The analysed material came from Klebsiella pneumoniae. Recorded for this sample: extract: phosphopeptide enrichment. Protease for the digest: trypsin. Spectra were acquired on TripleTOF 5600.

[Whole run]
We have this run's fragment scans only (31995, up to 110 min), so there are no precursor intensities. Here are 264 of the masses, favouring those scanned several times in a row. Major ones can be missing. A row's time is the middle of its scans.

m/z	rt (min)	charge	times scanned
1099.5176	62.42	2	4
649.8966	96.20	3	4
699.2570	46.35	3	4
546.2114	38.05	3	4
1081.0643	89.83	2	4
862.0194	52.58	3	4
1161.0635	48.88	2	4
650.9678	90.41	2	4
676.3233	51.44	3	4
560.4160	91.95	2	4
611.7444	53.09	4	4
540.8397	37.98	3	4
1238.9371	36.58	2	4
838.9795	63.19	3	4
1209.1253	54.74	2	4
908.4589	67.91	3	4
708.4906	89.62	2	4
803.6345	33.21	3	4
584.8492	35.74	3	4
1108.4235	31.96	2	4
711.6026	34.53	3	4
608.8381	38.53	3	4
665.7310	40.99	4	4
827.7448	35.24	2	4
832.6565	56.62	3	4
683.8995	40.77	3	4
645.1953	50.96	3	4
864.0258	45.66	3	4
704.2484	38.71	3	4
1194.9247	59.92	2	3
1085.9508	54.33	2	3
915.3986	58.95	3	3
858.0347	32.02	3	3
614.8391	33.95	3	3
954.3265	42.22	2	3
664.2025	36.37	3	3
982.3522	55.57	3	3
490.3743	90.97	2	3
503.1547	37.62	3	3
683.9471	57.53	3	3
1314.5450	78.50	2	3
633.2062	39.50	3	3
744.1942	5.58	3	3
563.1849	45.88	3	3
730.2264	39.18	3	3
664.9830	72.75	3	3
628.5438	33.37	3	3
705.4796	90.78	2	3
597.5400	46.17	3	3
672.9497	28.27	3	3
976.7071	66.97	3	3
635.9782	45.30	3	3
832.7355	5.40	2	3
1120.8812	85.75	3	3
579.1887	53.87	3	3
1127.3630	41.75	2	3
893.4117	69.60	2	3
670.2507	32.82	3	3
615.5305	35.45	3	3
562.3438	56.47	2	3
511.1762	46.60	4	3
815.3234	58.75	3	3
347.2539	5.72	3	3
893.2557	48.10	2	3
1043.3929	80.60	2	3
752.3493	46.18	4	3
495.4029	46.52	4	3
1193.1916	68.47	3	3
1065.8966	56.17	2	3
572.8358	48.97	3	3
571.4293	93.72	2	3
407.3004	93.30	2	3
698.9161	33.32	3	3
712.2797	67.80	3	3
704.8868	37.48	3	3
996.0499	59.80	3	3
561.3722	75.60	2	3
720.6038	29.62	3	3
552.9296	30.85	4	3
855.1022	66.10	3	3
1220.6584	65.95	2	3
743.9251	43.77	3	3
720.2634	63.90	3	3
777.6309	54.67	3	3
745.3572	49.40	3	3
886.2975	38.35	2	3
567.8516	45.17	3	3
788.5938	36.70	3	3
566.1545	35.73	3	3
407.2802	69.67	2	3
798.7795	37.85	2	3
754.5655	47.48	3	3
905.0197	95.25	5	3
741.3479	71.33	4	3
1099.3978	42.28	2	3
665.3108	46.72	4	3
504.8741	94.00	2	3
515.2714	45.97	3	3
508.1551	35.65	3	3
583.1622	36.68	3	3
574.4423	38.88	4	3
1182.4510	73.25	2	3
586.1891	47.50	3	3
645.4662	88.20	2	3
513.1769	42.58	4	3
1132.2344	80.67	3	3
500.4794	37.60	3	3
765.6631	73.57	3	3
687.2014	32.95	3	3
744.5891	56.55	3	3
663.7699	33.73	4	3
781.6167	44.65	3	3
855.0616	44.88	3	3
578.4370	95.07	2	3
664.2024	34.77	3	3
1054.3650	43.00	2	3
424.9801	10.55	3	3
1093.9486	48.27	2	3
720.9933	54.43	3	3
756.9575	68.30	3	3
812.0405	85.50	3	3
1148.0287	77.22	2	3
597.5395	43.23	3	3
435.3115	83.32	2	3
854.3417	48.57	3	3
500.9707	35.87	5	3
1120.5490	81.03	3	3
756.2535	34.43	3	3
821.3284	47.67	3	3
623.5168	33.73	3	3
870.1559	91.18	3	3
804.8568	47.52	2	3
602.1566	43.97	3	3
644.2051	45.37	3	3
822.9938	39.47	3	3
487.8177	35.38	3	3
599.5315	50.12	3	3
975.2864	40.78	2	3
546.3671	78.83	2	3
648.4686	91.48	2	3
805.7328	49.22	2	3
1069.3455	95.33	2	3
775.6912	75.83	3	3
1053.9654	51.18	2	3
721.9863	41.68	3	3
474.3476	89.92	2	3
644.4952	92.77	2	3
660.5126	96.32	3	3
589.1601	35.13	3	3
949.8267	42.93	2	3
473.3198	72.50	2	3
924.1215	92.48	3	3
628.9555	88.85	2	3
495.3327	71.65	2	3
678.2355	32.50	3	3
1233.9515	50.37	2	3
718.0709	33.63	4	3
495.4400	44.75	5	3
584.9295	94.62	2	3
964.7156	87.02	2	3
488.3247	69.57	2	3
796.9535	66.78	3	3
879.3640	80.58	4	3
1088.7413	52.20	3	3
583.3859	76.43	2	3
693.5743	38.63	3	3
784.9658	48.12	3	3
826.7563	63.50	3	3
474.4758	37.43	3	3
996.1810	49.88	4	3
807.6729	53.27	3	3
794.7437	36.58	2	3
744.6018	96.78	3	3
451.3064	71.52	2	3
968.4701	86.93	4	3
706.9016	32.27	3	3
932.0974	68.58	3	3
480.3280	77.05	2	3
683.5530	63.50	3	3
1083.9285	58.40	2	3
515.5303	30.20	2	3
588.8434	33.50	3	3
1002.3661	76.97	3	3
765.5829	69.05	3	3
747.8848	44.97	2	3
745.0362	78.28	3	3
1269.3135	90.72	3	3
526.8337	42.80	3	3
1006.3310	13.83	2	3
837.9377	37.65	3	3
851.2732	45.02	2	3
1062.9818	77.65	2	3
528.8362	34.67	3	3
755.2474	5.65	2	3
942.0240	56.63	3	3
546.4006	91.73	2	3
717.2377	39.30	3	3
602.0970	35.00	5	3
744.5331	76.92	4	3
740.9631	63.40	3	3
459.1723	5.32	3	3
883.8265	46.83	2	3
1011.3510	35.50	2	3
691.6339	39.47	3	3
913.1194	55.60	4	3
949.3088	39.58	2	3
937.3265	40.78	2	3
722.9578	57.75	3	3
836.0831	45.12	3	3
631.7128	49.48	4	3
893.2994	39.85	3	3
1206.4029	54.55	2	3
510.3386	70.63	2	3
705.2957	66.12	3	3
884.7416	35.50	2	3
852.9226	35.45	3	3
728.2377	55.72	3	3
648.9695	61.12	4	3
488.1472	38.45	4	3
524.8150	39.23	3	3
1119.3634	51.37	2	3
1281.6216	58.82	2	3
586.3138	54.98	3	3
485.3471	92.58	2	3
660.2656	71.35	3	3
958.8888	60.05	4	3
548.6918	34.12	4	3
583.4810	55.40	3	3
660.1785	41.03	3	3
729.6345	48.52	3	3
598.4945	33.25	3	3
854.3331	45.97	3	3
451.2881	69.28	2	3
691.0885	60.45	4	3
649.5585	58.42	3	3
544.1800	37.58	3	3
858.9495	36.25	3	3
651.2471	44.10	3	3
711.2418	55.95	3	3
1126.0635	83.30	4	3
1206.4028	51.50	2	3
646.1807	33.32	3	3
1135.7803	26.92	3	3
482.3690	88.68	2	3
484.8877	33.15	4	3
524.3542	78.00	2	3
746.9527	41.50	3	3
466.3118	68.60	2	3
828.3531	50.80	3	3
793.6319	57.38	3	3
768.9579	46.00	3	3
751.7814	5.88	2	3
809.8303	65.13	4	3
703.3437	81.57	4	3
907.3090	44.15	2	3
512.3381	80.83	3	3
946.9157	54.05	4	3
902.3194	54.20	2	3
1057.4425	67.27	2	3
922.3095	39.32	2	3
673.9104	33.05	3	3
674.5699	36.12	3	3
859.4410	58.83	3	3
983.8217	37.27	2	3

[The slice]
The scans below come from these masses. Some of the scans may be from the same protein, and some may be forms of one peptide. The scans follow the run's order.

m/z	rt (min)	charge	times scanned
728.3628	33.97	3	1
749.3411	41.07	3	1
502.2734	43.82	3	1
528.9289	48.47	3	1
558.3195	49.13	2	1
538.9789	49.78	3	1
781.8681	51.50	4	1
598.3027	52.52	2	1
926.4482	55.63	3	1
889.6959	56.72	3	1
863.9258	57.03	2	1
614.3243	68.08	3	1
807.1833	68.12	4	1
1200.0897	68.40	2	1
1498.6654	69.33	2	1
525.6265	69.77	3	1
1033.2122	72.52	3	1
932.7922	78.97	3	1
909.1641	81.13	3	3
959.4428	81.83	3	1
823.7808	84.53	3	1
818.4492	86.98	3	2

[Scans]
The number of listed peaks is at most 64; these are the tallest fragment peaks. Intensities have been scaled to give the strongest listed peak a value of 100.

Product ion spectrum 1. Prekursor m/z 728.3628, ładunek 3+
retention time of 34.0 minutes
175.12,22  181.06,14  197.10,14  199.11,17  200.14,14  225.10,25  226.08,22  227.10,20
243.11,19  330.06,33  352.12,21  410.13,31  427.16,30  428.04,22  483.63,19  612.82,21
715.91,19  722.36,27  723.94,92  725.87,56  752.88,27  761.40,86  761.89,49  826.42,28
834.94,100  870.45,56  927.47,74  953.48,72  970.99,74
Top hit: QNSGGAFANINRPVSGATHER - fairly confident, 90%
Peaks accounted for: 834.94 y15²⁺ | 761.40 y14²⁺ | 927.47 y18²⁺ | 970.99 y19²⁺ | 953.48 y9 | 870.45 y16²⁺ | 725.87 y13²⁺ | 427.16 b5-NH3 | 826.42 y15-NH3²⁺ | 722.36 parent-H2O³⁺ | 752.88 y14-NH3²⁺ | 225.10 b2-H2O | 226.08 b2-NH3 | 175.12 y1 | 243.11 b2

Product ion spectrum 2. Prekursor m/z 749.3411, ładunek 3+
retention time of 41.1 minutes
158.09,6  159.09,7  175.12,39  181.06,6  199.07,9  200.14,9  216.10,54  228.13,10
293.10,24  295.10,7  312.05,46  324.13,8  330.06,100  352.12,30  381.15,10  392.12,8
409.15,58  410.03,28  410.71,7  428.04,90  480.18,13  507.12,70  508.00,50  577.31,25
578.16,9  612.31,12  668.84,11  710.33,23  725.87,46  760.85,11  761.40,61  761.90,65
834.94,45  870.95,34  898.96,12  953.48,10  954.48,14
Against scan 1, this peptide measures about 62.93 Da heavier. Shared peaks include scan 1's y1, y9, y13²⁺, y14²⁺ and y15²⁺.
Top hit: (pyro)-QNS(ph)GGAFANINRPVSGATHER - fairly confident, 90%
Peaks accounted for: 507.12 b5 | 761.90 y14²⁺ isotope | 761.40 y14²⁺ | 409.15 b5-H3PO4 | 216.10 internal SGA | 725.87 y13²⁺ | 834.94 y15²⁺ | 175.12 y1 | 352.12 b4-H3PO4 | 480.18 b6-H3PO4 | 612.31 y11²⁺ | 898.96 y17²⁺ | 953.48 y9 | 578.16 b6 | 295.10 b3-H3PO4 | 158.09 y1-NH3

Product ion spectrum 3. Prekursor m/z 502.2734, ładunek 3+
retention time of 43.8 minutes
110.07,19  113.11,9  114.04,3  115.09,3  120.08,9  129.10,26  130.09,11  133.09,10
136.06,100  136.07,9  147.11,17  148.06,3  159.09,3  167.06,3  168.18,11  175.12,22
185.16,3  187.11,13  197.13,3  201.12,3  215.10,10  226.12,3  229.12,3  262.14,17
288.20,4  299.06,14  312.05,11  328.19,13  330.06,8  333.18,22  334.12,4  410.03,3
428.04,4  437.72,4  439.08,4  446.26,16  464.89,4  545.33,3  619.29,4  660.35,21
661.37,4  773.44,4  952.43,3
Top hit: M(ox)NKTQLIDVIADK - confident, 99%
Peaks accounted for: 129.10 y1-H2O | 333.18 y3 | 660.35 y6 | 147.11 y1 | 262.14 y2 | 446.26 y4 | 328.19 internal IDV | 130.09 y1-NH3 | 619.29 b5 | 773.44 y7 | 545.33 y5

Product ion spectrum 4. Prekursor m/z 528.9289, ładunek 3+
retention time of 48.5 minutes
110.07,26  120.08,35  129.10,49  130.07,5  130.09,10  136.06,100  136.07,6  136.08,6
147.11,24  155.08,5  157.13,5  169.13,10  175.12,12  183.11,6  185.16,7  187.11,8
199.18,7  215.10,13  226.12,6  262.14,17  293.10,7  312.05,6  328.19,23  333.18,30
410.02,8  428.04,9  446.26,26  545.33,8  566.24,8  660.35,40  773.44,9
Relative to scan 3, the neutral mass is about 79.97 Da heavier. The peaks in common include scan 3's y1, y2, y3, y4, y5, y6 and y7.
Top hit: M(ox)NKT(ph)QLIDVIADK - confident, 99%
Peaks accounted for: 129.10 y1-H2O | 660.35 y6 | 333.18 y3 | 446.26 y4 | 147.11 y1 | 328.19 internal IDV | 262.14 y2 | 130.09 y1-NH3 | 773.44 y7 | 545.33 y5

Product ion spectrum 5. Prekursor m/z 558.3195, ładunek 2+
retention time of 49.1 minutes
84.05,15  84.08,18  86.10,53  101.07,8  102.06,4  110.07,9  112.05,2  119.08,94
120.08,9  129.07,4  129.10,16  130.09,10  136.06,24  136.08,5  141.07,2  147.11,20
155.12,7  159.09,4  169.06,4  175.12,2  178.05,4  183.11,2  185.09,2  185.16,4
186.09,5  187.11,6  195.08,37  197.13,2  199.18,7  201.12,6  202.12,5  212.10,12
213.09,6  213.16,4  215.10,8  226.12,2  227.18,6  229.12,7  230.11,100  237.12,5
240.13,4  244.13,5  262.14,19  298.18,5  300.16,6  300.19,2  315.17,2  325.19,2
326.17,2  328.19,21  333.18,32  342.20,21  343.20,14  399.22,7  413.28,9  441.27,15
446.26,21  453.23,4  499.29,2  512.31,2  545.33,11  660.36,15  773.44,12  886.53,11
Compared with scan 3, this peptide measures about 389.17 Da lighter. Shared peaks include that scan's y1, y2, y3, y4, y5, y6 and y7. Shifted by that mass: scan 3's b5 to 230.11 (b2 here).
Top hit: TQLIDVIADK - confident, 99%
Peaks accounted for: 230.11 b2 | 86.10 L/I immonium | 333.18 y3 | 342.20 internal LID | 446.26 y4 | 328.19 internal IDV | 147.11 y1 | 262.14 y2 | 84.08 K-NH3 immonium | 129.10 y1-H2O | 84.05 Q-NH3 immonium | 441.27 internal LIDV | 660.36 y6 | 343.20 b3 | 212.10 b2-H2O | 773.44 y7 | 545.33 y5 | 886.53 y8 | 130.09 y1-NH3 | 101.07 Q immonium | 215.10 internal DV | 399.22 internal DVIA | 199.18 internal LI-CO | 229.12 internal ID | 187.11 internal DV-CO | 213.09 b2-NH3 | 300.16 internal IAD | 227.18 internal LI | 201.12 internal ID-CO | 202.12 a2 | 244.13 y2-H2O | 185.16 internal VI-CO | 213.16 internal VI | 326.17 b3-NH3 | 315.17 y3-H2O | 325.19 b3-H2O

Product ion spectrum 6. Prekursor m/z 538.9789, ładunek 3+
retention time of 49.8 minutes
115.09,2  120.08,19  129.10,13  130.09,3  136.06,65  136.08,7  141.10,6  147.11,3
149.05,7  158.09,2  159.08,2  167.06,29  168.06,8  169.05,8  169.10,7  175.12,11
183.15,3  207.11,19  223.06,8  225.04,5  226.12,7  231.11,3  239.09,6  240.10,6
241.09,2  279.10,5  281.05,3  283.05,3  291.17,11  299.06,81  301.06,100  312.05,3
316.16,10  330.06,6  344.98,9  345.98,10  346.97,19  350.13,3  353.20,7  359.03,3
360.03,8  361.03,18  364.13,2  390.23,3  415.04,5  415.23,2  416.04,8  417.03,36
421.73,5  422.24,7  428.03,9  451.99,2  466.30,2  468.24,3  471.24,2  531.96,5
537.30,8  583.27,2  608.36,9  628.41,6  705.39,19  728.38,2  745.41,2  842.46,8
Top hit: EIKIAAANVPAFVSGK - fairly confident, 90%
Peaks accounted for: 705.39 y7 | 120.08 F immonium | 129.10 y1-H2O | 291.17 y3 | 537.30 y5 | 353.20 y7²⁺ | 390.23 y4 | 147.11 y1 | 130.09 y1-NH3 | 466.30 b4-H2O

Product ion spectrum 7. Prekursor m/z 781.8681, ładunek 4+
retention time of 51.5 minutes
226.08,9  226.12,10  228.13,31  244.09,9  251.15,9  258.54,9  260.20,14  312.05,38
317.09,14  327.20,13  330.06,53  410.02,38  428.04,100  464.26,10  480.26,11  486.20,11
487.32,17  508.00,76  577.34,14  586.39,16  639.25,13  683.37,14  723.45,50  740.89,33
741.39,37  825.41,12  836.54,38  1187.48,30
Top hit: SSC(cam)GSVVHSGDNLTGEGDGDDEIIHVNLLK - fairly confident, 90%
Peaks accounted for: 723.45 y6 | 836.54 y7 | 741.39 y13²⁺ isotope | 740.89 y13²⁺ | 1187.48 b12 | 487.32 y4 | 586.39 y5 | 260.20 y2 | 317.09 b3-H2O | 683.37 y12²⁺ | 327.20 internal VNL | 825.41 y15-NH3²⁺ | 464.26 internal IHVN | 244.09 internal GEG | 226.08 internal GEG-H2O

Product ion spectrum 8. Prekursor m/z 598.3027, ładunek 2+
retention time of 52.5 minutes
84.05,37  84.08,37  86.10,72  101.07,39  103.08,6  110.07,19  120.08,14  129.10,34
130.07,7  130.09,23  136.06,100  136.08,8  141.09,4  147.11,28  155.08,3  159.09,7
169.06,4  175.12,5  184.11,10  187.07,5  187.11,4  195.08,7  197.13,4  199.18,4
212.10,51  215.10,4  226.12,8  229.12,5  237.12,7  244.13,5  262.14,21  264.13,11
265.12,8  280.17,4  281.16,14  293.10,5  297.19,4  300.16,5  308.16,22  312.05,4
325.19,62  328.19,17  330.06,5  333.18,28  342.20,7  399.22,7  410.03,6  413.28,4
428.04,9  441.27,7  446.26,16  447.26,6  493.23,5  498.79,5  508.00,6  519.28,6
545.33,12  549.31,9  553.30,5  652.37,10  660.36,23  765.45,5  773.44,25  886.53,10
Against scan 5, the neutral mass is about 79.97 Da heavier. Recurring here: that scan's y1, y2, y3, y4, y5, y6, y7 and y8.
Top hit: T(ph)QLIDVIADK - confident, 99%
Peaks accounted for: 86.10 L/I immonium | 325.19 b3-H3PO4 | 212.10 b2-H3PO4 | 101.07 Q immonium | 84.05 Q-NH3 immonium | 84.08 K-NH3 immonium | 129.10 y1-H2O | 333.18 y3 | 147.11 y1 | 773.44 y7 | 130.09 y1-NH3 | 660.36 y6 | 262.14 y2 | 328.19 internal IDV | 446.26 y4 | 545.33 y5 | 652.37 b6-H3PO4 | 886.53 y8 | 549.31 parent-H3PO4²⁺ | 399.22 internal DVIA | 441.27 internal LIDV | 342.20 internal LID | 229.12 internal ID | 300.16 internal IAD | 553.30 b5-H3PO4 | 498.79 y9-H2O²⁺ | 244.13 y2-H2O | 187.07 internal AD | 765.45 b7-H3PO4 | 215.10 internal DV | 187.11 internal DV-CO

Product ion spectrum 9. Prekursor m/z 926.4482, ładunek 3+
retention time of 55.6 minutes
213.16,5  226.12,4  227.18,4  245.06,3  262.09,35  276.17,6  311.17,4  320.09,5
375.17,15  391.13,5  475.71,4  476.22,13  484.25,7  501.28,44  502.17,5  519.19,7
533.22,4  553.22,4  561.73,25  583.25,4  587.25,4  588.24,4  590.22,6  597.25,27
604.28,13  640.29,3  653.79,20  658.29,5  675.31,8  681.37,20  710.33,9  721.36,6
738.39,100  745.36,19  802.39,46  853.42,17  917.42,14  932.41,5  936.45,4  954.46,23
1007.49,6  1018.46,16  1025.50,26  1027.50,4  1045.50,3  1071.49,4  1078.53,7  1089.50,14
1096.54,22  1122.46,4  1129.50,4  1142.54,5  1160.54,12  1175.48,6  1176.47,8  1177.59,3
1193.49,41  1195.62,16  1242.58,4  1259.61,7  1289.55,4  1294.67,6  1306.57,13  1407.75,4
Top hit: DDIMVKKNDC(cam)SVLYGFGPLFSTDR - tentative, 60%
Peaks accounted for: 1096.54 y10 | 653.79 b11²⁺ | 1306.57 b11 | 1259.61 y11 | 1078.53 y10-H2O | 1289.55 b11-NH3 | 1242.58 y11-NH3

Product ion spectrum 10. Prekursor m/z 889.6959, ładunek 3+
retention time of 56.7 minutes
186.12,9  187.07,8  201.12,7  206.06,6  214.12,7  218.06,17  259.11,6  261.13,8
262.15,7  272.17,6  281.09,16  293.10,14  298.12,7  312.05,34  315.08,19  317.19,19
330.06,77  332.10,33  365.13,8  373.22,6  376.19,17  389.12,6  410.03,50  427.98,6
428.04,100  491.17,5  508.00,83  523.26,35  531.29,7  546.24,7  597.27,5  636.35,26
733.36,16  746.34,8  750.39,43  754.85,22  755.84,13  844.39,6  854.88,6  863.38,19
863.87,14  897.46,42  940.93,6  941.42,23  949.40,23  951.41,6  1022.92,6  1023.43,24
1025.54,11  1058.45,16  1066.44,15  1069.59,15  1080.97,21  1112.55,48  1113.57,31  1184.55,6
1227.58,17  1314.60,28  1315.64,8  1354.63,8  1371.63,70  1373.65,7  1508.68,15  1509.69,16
Top hit: NGC(cam)GFSFGDGC(cam)HGSDSQFNLFNSR - confident, 99%
Peaks accounted for: 1371.63 y12 | 1112.55 y9 | 750.39 y6 | 897.46 y7 | 523.26 y4 | 332.10 b3 | 1314.60 y11 | 636.35 y5 | 949.40 y17²⁺ | 754.85 y13²⁺ | 863.38 y15²⁺ | 315.08 b3-NH3 | 376.19 y3 | 218.06 internal GC(cam) | 1227.58 y10 | 733.36 y6-NH3 | 1509.69 y13 isotope | 1508.68 y13 | 1066.44 y19²⁺ | 746.34 y13-NH3²⁺ | 365.13 internal C(cam)GF | 262.15 y2 | 389.12 b4 | 1022.92 y18²⁺

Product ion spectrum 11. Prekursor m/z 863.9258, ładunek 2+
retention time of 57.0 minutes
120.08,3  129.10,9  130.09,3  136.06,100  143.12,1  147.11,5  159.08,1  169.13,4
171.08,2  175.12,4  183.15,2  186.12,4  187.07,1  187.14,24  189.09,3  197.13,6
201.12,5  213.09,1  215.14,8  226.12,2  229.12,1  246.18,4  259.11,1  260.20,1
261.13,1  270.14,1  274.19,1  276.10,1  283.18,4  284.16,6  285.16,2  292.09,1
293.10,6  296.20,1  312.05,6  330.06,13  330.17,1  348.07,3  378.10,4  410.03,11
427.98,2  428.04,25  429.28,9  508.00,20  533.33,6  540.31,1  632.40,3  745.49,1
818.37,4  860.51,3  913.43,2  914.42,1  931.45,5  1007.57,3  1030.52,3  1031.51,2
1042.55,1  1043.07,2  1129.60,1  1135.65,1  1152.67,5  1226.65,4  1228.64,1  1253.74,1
Top hit: TIDDM(ox)QFDIVSTVVK - fairly confident, 90%
Peaks accounted for: 187.14 a2 | 129.10 y1-H2O | 215.14 b2 | 197.13 b2-H2O | 533.33 y5 | 147.11 y1 | 246.18 y2 | 378.10 internal DDM(ox) | 1007.57 y9 | 120.08 F immonium | 130.09 y1-NH3 | 860.51 y8 | 632.40 y6 | 330.17 b3 | 745.49 y7

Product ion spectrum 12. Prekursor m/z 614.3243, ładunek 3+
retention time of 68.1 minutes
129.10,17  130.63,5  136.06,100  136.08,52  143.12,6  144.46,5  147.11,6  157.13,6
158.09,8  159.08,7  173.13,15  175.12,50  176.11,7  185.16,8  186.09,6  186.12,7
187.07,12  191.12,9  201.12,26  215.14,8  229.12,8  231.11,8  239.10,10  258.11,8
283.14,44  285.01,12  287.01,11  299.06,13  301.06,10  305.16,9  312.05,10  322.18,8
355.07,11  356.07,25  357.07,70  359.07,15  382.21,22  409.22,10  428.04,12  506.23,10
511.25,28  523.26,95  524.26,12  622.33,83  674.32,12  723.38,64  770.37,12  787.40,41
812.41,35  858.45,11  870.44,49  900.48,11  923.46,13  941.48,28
Top hit: LPANVEYLAFTVNSFR - confident, 99%
Peaks accounted for: 523.26 y4 | 622.33 y5 | 723.38 y6 | 136.08 Y immonium | 175.12 y1 | 870.44 y7 | 283.14 internal PAN | 787.40 b7 | 511.25 internal PANVE | 941.48 y8 | 201.12 internal TV | 382.21 internal PANV | 173.13 internal TV-CO | 923.46 y8-H2O | 674.32 internal PANVEY | 770.37 b7-NH3 | 900.48 b8 | 409.22 y3 | 506.23 y4-NH3 | 305.16 y2-NH3 | 322.18 y2 | 229.12 internal VE | 158.09 y1-NH3

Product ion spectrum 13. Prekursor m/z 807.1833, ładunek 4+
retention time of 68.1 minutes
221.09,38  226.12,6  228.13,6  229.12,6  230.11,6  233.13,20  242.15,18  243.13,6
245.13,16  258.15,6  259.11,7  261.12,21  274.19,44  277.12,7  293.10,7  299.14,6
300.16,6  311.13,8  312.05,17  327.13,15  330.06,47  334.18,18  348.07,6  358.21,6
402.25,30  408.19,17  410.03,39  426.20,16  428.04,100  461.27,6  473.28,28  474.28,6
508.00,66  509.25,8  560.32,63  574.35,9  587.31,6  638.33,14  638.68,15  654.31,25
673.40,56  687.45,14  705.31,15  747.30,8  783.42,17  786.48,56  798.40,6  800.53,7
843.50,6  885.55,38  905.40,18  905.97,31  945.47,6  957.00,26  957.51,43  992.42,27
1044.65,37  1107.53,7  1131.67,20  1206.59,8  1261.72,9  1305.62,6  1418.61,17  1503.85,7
Top hit: GYLSPYFINKPDTGAVELESPFILLADKK - fairly confident, 90%
Peaks accounted for: 221.09 b2 | 1044.65 y9 | 1131.67 y10 | 334.18 b3 | 687.45 y6 | 574.35 y5 | 800.53 y7 | 461.27 y4

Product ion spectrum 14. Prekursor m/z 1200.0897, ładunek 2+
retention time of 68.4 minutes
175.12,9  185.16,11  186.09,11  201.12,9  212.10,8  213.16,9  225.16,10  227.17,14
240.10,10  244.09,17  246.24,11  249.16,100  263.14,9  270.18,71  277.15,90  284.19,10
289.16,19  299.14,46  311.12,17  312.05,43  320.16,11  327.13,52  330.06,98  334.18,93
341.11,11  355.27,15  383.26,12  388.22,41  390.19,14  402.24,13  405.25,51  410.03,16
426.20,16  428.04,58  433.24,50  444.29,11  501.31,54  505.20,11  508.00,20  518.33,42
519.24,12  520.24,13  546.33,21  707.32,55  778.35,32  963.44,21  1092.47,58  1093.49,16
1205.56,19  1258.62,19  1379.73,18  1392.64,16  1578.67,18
Top hit: YLGVLLYDADAIENAASTENEK - confident, 99%
Peaks accounted for: 249.16 a2 | 334.18 b3 | 277.15 b2 | 270.18 internal LGV | 1092.47 y10 | 707.32 y6 | 405.25 a4 | 433.24 b4 | 518.33 a5 | 778.35 y7 | 546.33 b5 | 963.44 y9 | 1205.56 y11 | 390.19 y3 | 519.24 y4 | 383.26 internal LGVL

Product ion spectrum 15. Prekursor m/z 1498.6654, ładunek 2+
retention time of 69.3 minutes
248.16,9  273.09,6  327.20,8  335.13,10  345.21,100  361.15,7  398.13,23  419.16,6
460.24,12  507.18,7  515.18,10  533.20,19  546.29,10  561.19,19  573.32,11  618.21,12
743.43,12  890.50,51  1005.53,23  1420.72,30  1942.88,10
Top hit: AGDGNYGYNAATEEYGNMIDFGILDPTK - fairly confident, 90%
Peaks accounted for: 345.21 y3 | 890.50 y8 | 1420.72 y13 | 1005.53 y9 | 398.13 b5-NH3 | 561.19 b6-NH3 | 618.21 b7-NH3 | 743.43 y7 | 460.24 y4 | 573.32 y5 | 335.13 internal GNY | 1942.88 y17 | 248.16 y2 | 327.20 y3-H2O

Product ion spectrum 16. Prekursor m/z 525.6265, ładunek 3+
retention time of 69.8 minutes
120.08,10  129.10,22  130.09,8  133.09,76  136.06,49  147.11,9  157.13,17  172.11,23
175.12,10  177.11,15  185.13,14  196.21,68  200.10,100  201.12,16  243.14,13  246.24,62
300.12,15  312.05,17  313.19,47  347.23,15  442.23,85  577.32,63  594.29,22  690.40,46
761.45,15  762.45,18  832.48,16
Top hit: (cam)-AALESTLAAITESLK - leaning, 75%
Peaks accounted for: 200.10 b2 | 442.23 b4 | 577.32 y5 | 313.19 b3 | 690.40 y6 | 172.11 a2 | 129.10 y1-H2O | 157.13 internal AL-CO | 201.12 internal SL | 832.48 y8 | 347.23 y3 | 761.45 y7 | 185.13 internal AL | 243.14 internal LE | 147.11 y1 | 130.09 y1-NH3

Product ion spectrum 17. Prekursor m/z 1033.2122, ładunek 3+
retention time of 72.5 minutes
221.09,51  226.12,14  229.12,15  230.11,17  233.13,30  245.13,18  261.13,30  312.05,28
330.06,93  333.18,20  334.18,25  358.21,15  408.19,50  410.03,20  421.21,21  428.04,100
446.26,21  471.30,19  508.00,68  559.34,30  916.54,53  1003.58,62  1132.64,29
Compared with scan 13, this peptide measures about 128.09 Da lighter. Shared peaks include that scan's b2 and b3. Moved by the same mass: that scan's y4 to 333.18 (y3 here), y5 to 446.26 (y4 here), y9 to 916.54 (y8 here), y10 to 1003.58 (y9 here).
Top hit: GYLSPYFINKPDTGAVELESPFILLADK - fairly confident, 90%
Peaks accounted for: 1003.58 y9 | 916.54 y8 | 221.09 b2 | 408.19 internal PYF | 559.34 y5 | 334.18 b3 | 421.21 b4 | 446.26 y4 | 333.18 y3 | 471.30 internal PFIL | 230.11 internal TGA | 358.21 internal PFI

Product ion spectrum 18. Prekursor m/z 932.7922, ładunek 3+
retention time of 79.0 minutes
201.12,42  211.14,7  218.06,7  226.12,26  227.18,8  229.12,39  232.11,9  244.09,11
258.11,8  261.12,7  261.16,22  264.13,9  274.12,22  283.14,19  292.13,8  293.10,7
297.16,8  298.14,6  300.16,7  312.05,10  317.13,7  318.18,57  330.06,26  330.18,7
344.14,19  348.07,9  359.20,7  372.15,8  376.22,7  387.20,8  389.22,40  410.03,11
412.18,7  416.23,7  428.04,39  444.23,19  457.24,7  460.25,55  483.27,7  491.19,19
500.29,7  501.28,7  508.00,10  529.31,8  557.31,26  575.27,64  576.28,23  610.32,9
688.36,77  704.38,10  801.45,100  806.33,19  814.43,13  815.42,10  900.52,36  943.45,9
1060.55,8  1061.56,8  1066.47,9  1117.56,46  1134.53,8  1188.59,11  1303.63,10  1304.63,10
Top hit: GLFGSIFGGNDSIDLDAGC(cam)VLLDAAGNK - fairly confident, 90%
Peaks accounted for: 801.45 y8 | 688.36 y7 | 575.27 y6 | 318.18 b3 | 460.25 y5 | 1117.56 y11 | 201.12 internal SI | 389.22 y4 | 229.12 internal ID | 900.52 y9 | 557.31 b6-H2O | 274.12 internal FGS-H2O | 261.16 y2 | 344.14 internal DLD | 444.23 b5-H2O | 244.09 internal DAG | 1188.59 y12 | 1304.63 y26-H2O²⁺ | 704.38 b7-H2O | 1303.63 y13 | 227.18 internal LL | 1134.53 b12-H2O | 292.13 internal FGS | 258.11 internal DAA | 1060.55 y10 | 300.16 internal LDA | 218.06 internal GC(cam) | 317.13 internal GC(cam)V

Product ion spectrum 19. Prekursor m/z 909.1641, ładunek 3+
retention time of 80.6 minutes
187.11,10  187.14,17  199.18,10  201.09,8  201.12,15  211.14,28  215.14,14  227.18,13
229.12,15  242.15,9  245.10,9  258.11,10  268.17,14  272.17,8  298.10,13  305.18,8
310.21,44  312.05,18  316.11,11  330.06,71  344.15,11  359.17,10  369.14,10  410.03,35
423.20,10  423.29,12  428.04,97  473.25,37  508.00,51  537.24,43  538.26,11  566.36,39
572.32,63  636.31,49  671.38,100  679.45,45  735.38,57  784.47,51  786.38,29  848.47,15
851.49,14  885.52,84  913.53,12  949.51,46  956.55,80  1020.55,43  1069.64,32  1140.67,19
Top hit: AGKPLVIIAEDVEGEALATLVVNTM(ox)R - fairly confident, 90%
Peaks accounted for: 671.38 y6-CH4SO | 885.52 y8-CH4SO | 956.55 y9-CH4SO | 572.32 y5-CH4SO | 735.38 y6 | 784.47 y7-CH4SO | 636.31 y5 | 949.51 y8 | 679.45 b7 | 310.21 internal PLV | 1020.55 y9 | 537.24 y4 | 566.36 b6 | 473.25 y4-CH4SO | 848.47 y7 | 298.10 internal AED-H2O | 423.29 internal PLVI | 316.11 internal AED | 344.15 internal EDV | 423.20 y3 | 258.11 internal GEA

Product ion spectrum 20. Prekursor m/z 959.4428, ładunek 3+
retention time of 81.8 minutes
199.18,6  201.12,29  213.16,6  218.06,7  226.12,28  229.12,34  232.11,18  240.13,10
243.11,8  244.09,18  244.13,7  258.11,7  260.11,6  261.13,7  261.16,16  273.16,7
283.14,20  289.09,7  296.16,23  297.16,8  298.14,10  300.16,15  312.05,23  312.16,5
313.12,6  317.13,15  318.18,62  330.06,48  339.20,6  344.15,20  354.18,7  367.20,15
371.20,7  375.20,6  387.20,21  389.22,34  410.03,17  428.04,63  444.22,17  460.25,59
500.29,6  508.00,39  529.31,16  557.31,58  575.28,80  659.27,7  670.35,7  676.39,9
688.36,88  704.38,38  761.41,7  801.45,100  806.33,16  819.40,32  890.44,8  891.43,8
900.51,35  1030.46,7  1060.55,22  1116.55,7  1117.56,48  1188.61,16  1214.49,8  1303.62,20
Relative to scan 18, the neutral mass is about 79.95 Da heavier. Shared peaks include scan 18's y6, y7, y8, y9, y10, y11, y12 and y13.
Top hit: GLFGS(ph)IFGGNDSIDLDAGC(cam)VLLDAAGNK - leaning, 80%; else GLFGSIFGGNDS(ph)IDLDAGC(cam)VLLDAAGNK - doubtful, 20%
Peaks accounted for, assuming the first: 801.45 y8 | 688.36 y7 | 575.28 y6 | 318.18 b3 | 460.25 y5 | 557.31 b6-H3PO4 | 1117.56 y11 | 704.38 b7-H3PO4 | 900.51 y9 | 229.12 internal ID | 389.22 y4 | 201.12 internal SI | 1060.55 y10 | 1303.62 y13 | 344.15 internal DLD | 232.11 internal C(cam)V-CO | 244.09 internal DAG | 444.22 b5-H3PO4 | 261.16 y2 | 1188.61 y12 | 300.16 internal LDA | 317.13 internal GC(cam)V | 243.11 internal AGN | 1214.49 b12-H2O | 244.13 y2-NH3 | 218.06 internal GC(cam) | 670.35 y7-H2O | 289.09 internal AGC(cam) | 258.11 internal DAA | 761.41 b8-H3PO4 | 371.20 internal LDAA | 213.16 internal VL | 260.11 internal C(cam)V | 375.20 b4

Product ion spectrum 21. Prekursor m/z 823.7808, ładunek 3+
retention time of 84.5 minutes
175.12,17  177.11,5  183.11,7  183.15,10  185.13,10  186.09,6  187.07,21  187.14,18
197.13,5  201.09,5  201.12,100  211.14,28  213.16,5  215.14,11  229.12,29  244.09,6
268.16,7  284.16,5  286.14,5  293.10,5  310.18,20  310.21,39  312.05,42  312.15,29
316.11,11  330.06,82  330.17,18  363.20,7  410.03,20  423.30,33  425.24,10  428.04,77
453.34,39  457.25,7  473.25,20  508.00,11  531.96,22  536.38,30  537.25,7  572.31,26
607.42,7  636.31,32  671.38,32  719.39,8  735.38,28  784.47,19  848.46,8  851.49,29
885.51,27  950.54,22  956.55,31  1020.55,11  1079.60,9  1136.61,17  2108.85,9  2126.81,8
Against scan 19, this peptide measures about 256.15 Da lighter. Shared peaks include scan 19's y4, y5, y6, y7 and y9. Moved by the same mass: that scan's b6 to 310.21 (b3 here), b7 to 423.30 (b4 here).
Top hit: PLVIIAEDVEGEALATLVVNTM(ox)R - confident, 99%
Peaks accounted for: 310.21 b3 | 423.30 b4 | 636.31 y5 | 671.38 y6-CH4SO | 956.55 y9-CH4SO | 536.38 b5 | 851.49 b8 | 735.38 y6 | 211.14 b2 | 885.51 y8-CH4SO | 572.31 y5-CH4SO | 473.25 y4-CH4SO | 784.47 y7-CH4SO | 175.12 y1 | 1136.61 b11 | 316.11 internal AED | 1020.55 y9 | 183.15 a2 | 1079.60 b10 | 848.46 y7 | 537.25 y4 | 607.42 b6 | 286.14 internal VEG

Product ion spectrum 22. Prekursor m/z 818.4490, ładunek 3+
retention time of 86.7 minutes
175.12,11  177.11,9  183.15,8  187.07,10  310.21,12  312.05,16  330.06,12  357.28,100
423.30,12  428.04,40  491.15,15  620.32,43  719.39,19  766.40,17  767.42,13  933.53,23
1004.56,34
Compared with scan 21, this peptide measures about 16.00 Da lighter. The peaks in common include that scan's b3, b4 and y1. Shifted by that mass: scan 21's y5 to 620.32, y6 to 719.39, y9 to 1004.56.
Top hit: PLVIIAEDVEGEALATLVVNTMR - fairly confident, 90%
Peaks accounted for: 620.32 y5 | 1004.56 y9 | 933.53 y8 | 719.39 y6 | 423.30 b4 | 310.21 b3 | 175.12 y1 | 183.15 a2

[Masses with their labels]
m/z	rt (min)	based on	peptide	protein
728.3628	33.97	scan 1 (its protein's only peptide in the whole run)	QNSGGAFANINRPVSGATHER	yghU (rests on one peptide)
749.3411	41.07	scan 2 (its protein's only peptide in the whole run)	(pyro)-QNS(ph)GGAFANINRPVSGATHER	yghU (rests on one peptide)
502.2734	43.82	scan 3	M(ox)NKTQLIDVIADK	hupA
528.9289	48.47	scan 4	M(ox)NKT(ph)QLIDVIADK	hupA
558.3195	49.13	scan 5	TQLIDVIADK	hupA
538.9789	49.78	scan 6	EIKIAAANVPAFVSGK	hupA
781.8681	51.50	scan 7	SSC(cam)GSVVHSGDNLTGEGDGDDEIIHVNLLK	a variant or close relative of TerZ (H6U1W5)
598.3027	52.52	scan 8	T(ph)QLIDVIADK	hupA
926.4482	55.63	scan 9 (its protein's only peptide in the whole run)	DDIMVKKNDC(cam)SVLYGFGPLFSTDR (uncertain)	ecnB, if the peptide is right (rests on one peptide)
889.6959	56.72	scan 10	NGC(cam)GFSFGDGC(cam)HGSDSQFNLFNSR	Respiratory nitrate reductase subunit beta (A0A2X3CV88)
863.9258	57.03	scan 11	TIDDM(ox)QFDIVSTVVK	TerZ (H6U1W5)
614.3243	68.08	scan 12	LPANVEYLAFTVNSFR	TerZ (H6U1W5)
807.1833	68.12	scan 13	GYLSPYFINKPDTGAVELESPFILLADKK	groEL
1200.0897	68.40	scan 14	YLGVLLYDADAIENAASTENEK	Respiratory nitrate reductase subunit beta (A0A2X3CV88)
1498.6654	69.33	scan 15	AGDGNYGYNAATEEYGNMIDFGILDPTK	groEL
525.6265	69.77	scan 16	(cam)-AALESTLAAITESLK (uncertain)	hupA, if the peptide is right
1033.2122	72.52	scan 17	GYLSPYFINKPDTGAVELESPFILLADK	groEL
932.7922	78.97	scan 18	GLFGSIFGGNDSIDLDAGC(cam)VLLDAAGNK	TerZ (H6U1W5)
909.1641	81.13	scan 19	AGKPLVIIAEDVEGEALATLVVNTM(ox)R	groEL
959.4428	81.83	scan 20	GLFGS(ph)IFGGNDSIDLDAGC(cam)VLLDAAGNK (site uncertain)	TerZ (H6U1W5)
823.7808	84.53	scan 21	PLVIIAEDVEGEALATLVVNTM(ox)R	groEL
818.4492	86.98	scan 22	PLVIIAEDVEGEALATLVVNTMR	groEL

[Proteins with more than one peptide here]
- Scans 3, 4, 5, 6 and 8: 3 peptides of DNA-binding protein HU-alpha (hupA, A6TGQ7). These scans cover residues 1-13 and 68-83 of its 90 residues. Scan 16 may belong here too.
- Scans 7, 11, 12, 18 and 20: 4 peptides of TerZ (H6U1W5) or of its close relatives.
- Scans 10 and 14: 2 peptides of Respiratory nitrate reductase subunit beta (narH_2, A0A2X3CV88). These scans cover residues 191-212 and 396-419 of its 434 residues.
- Scans 13, 15, 17, 19, 21 and 22: 5 peptides of Chaperonin GroEL (groEL, O66026). These scans cover residues 197-225, 242-267 and 470-497 of its 547 residues.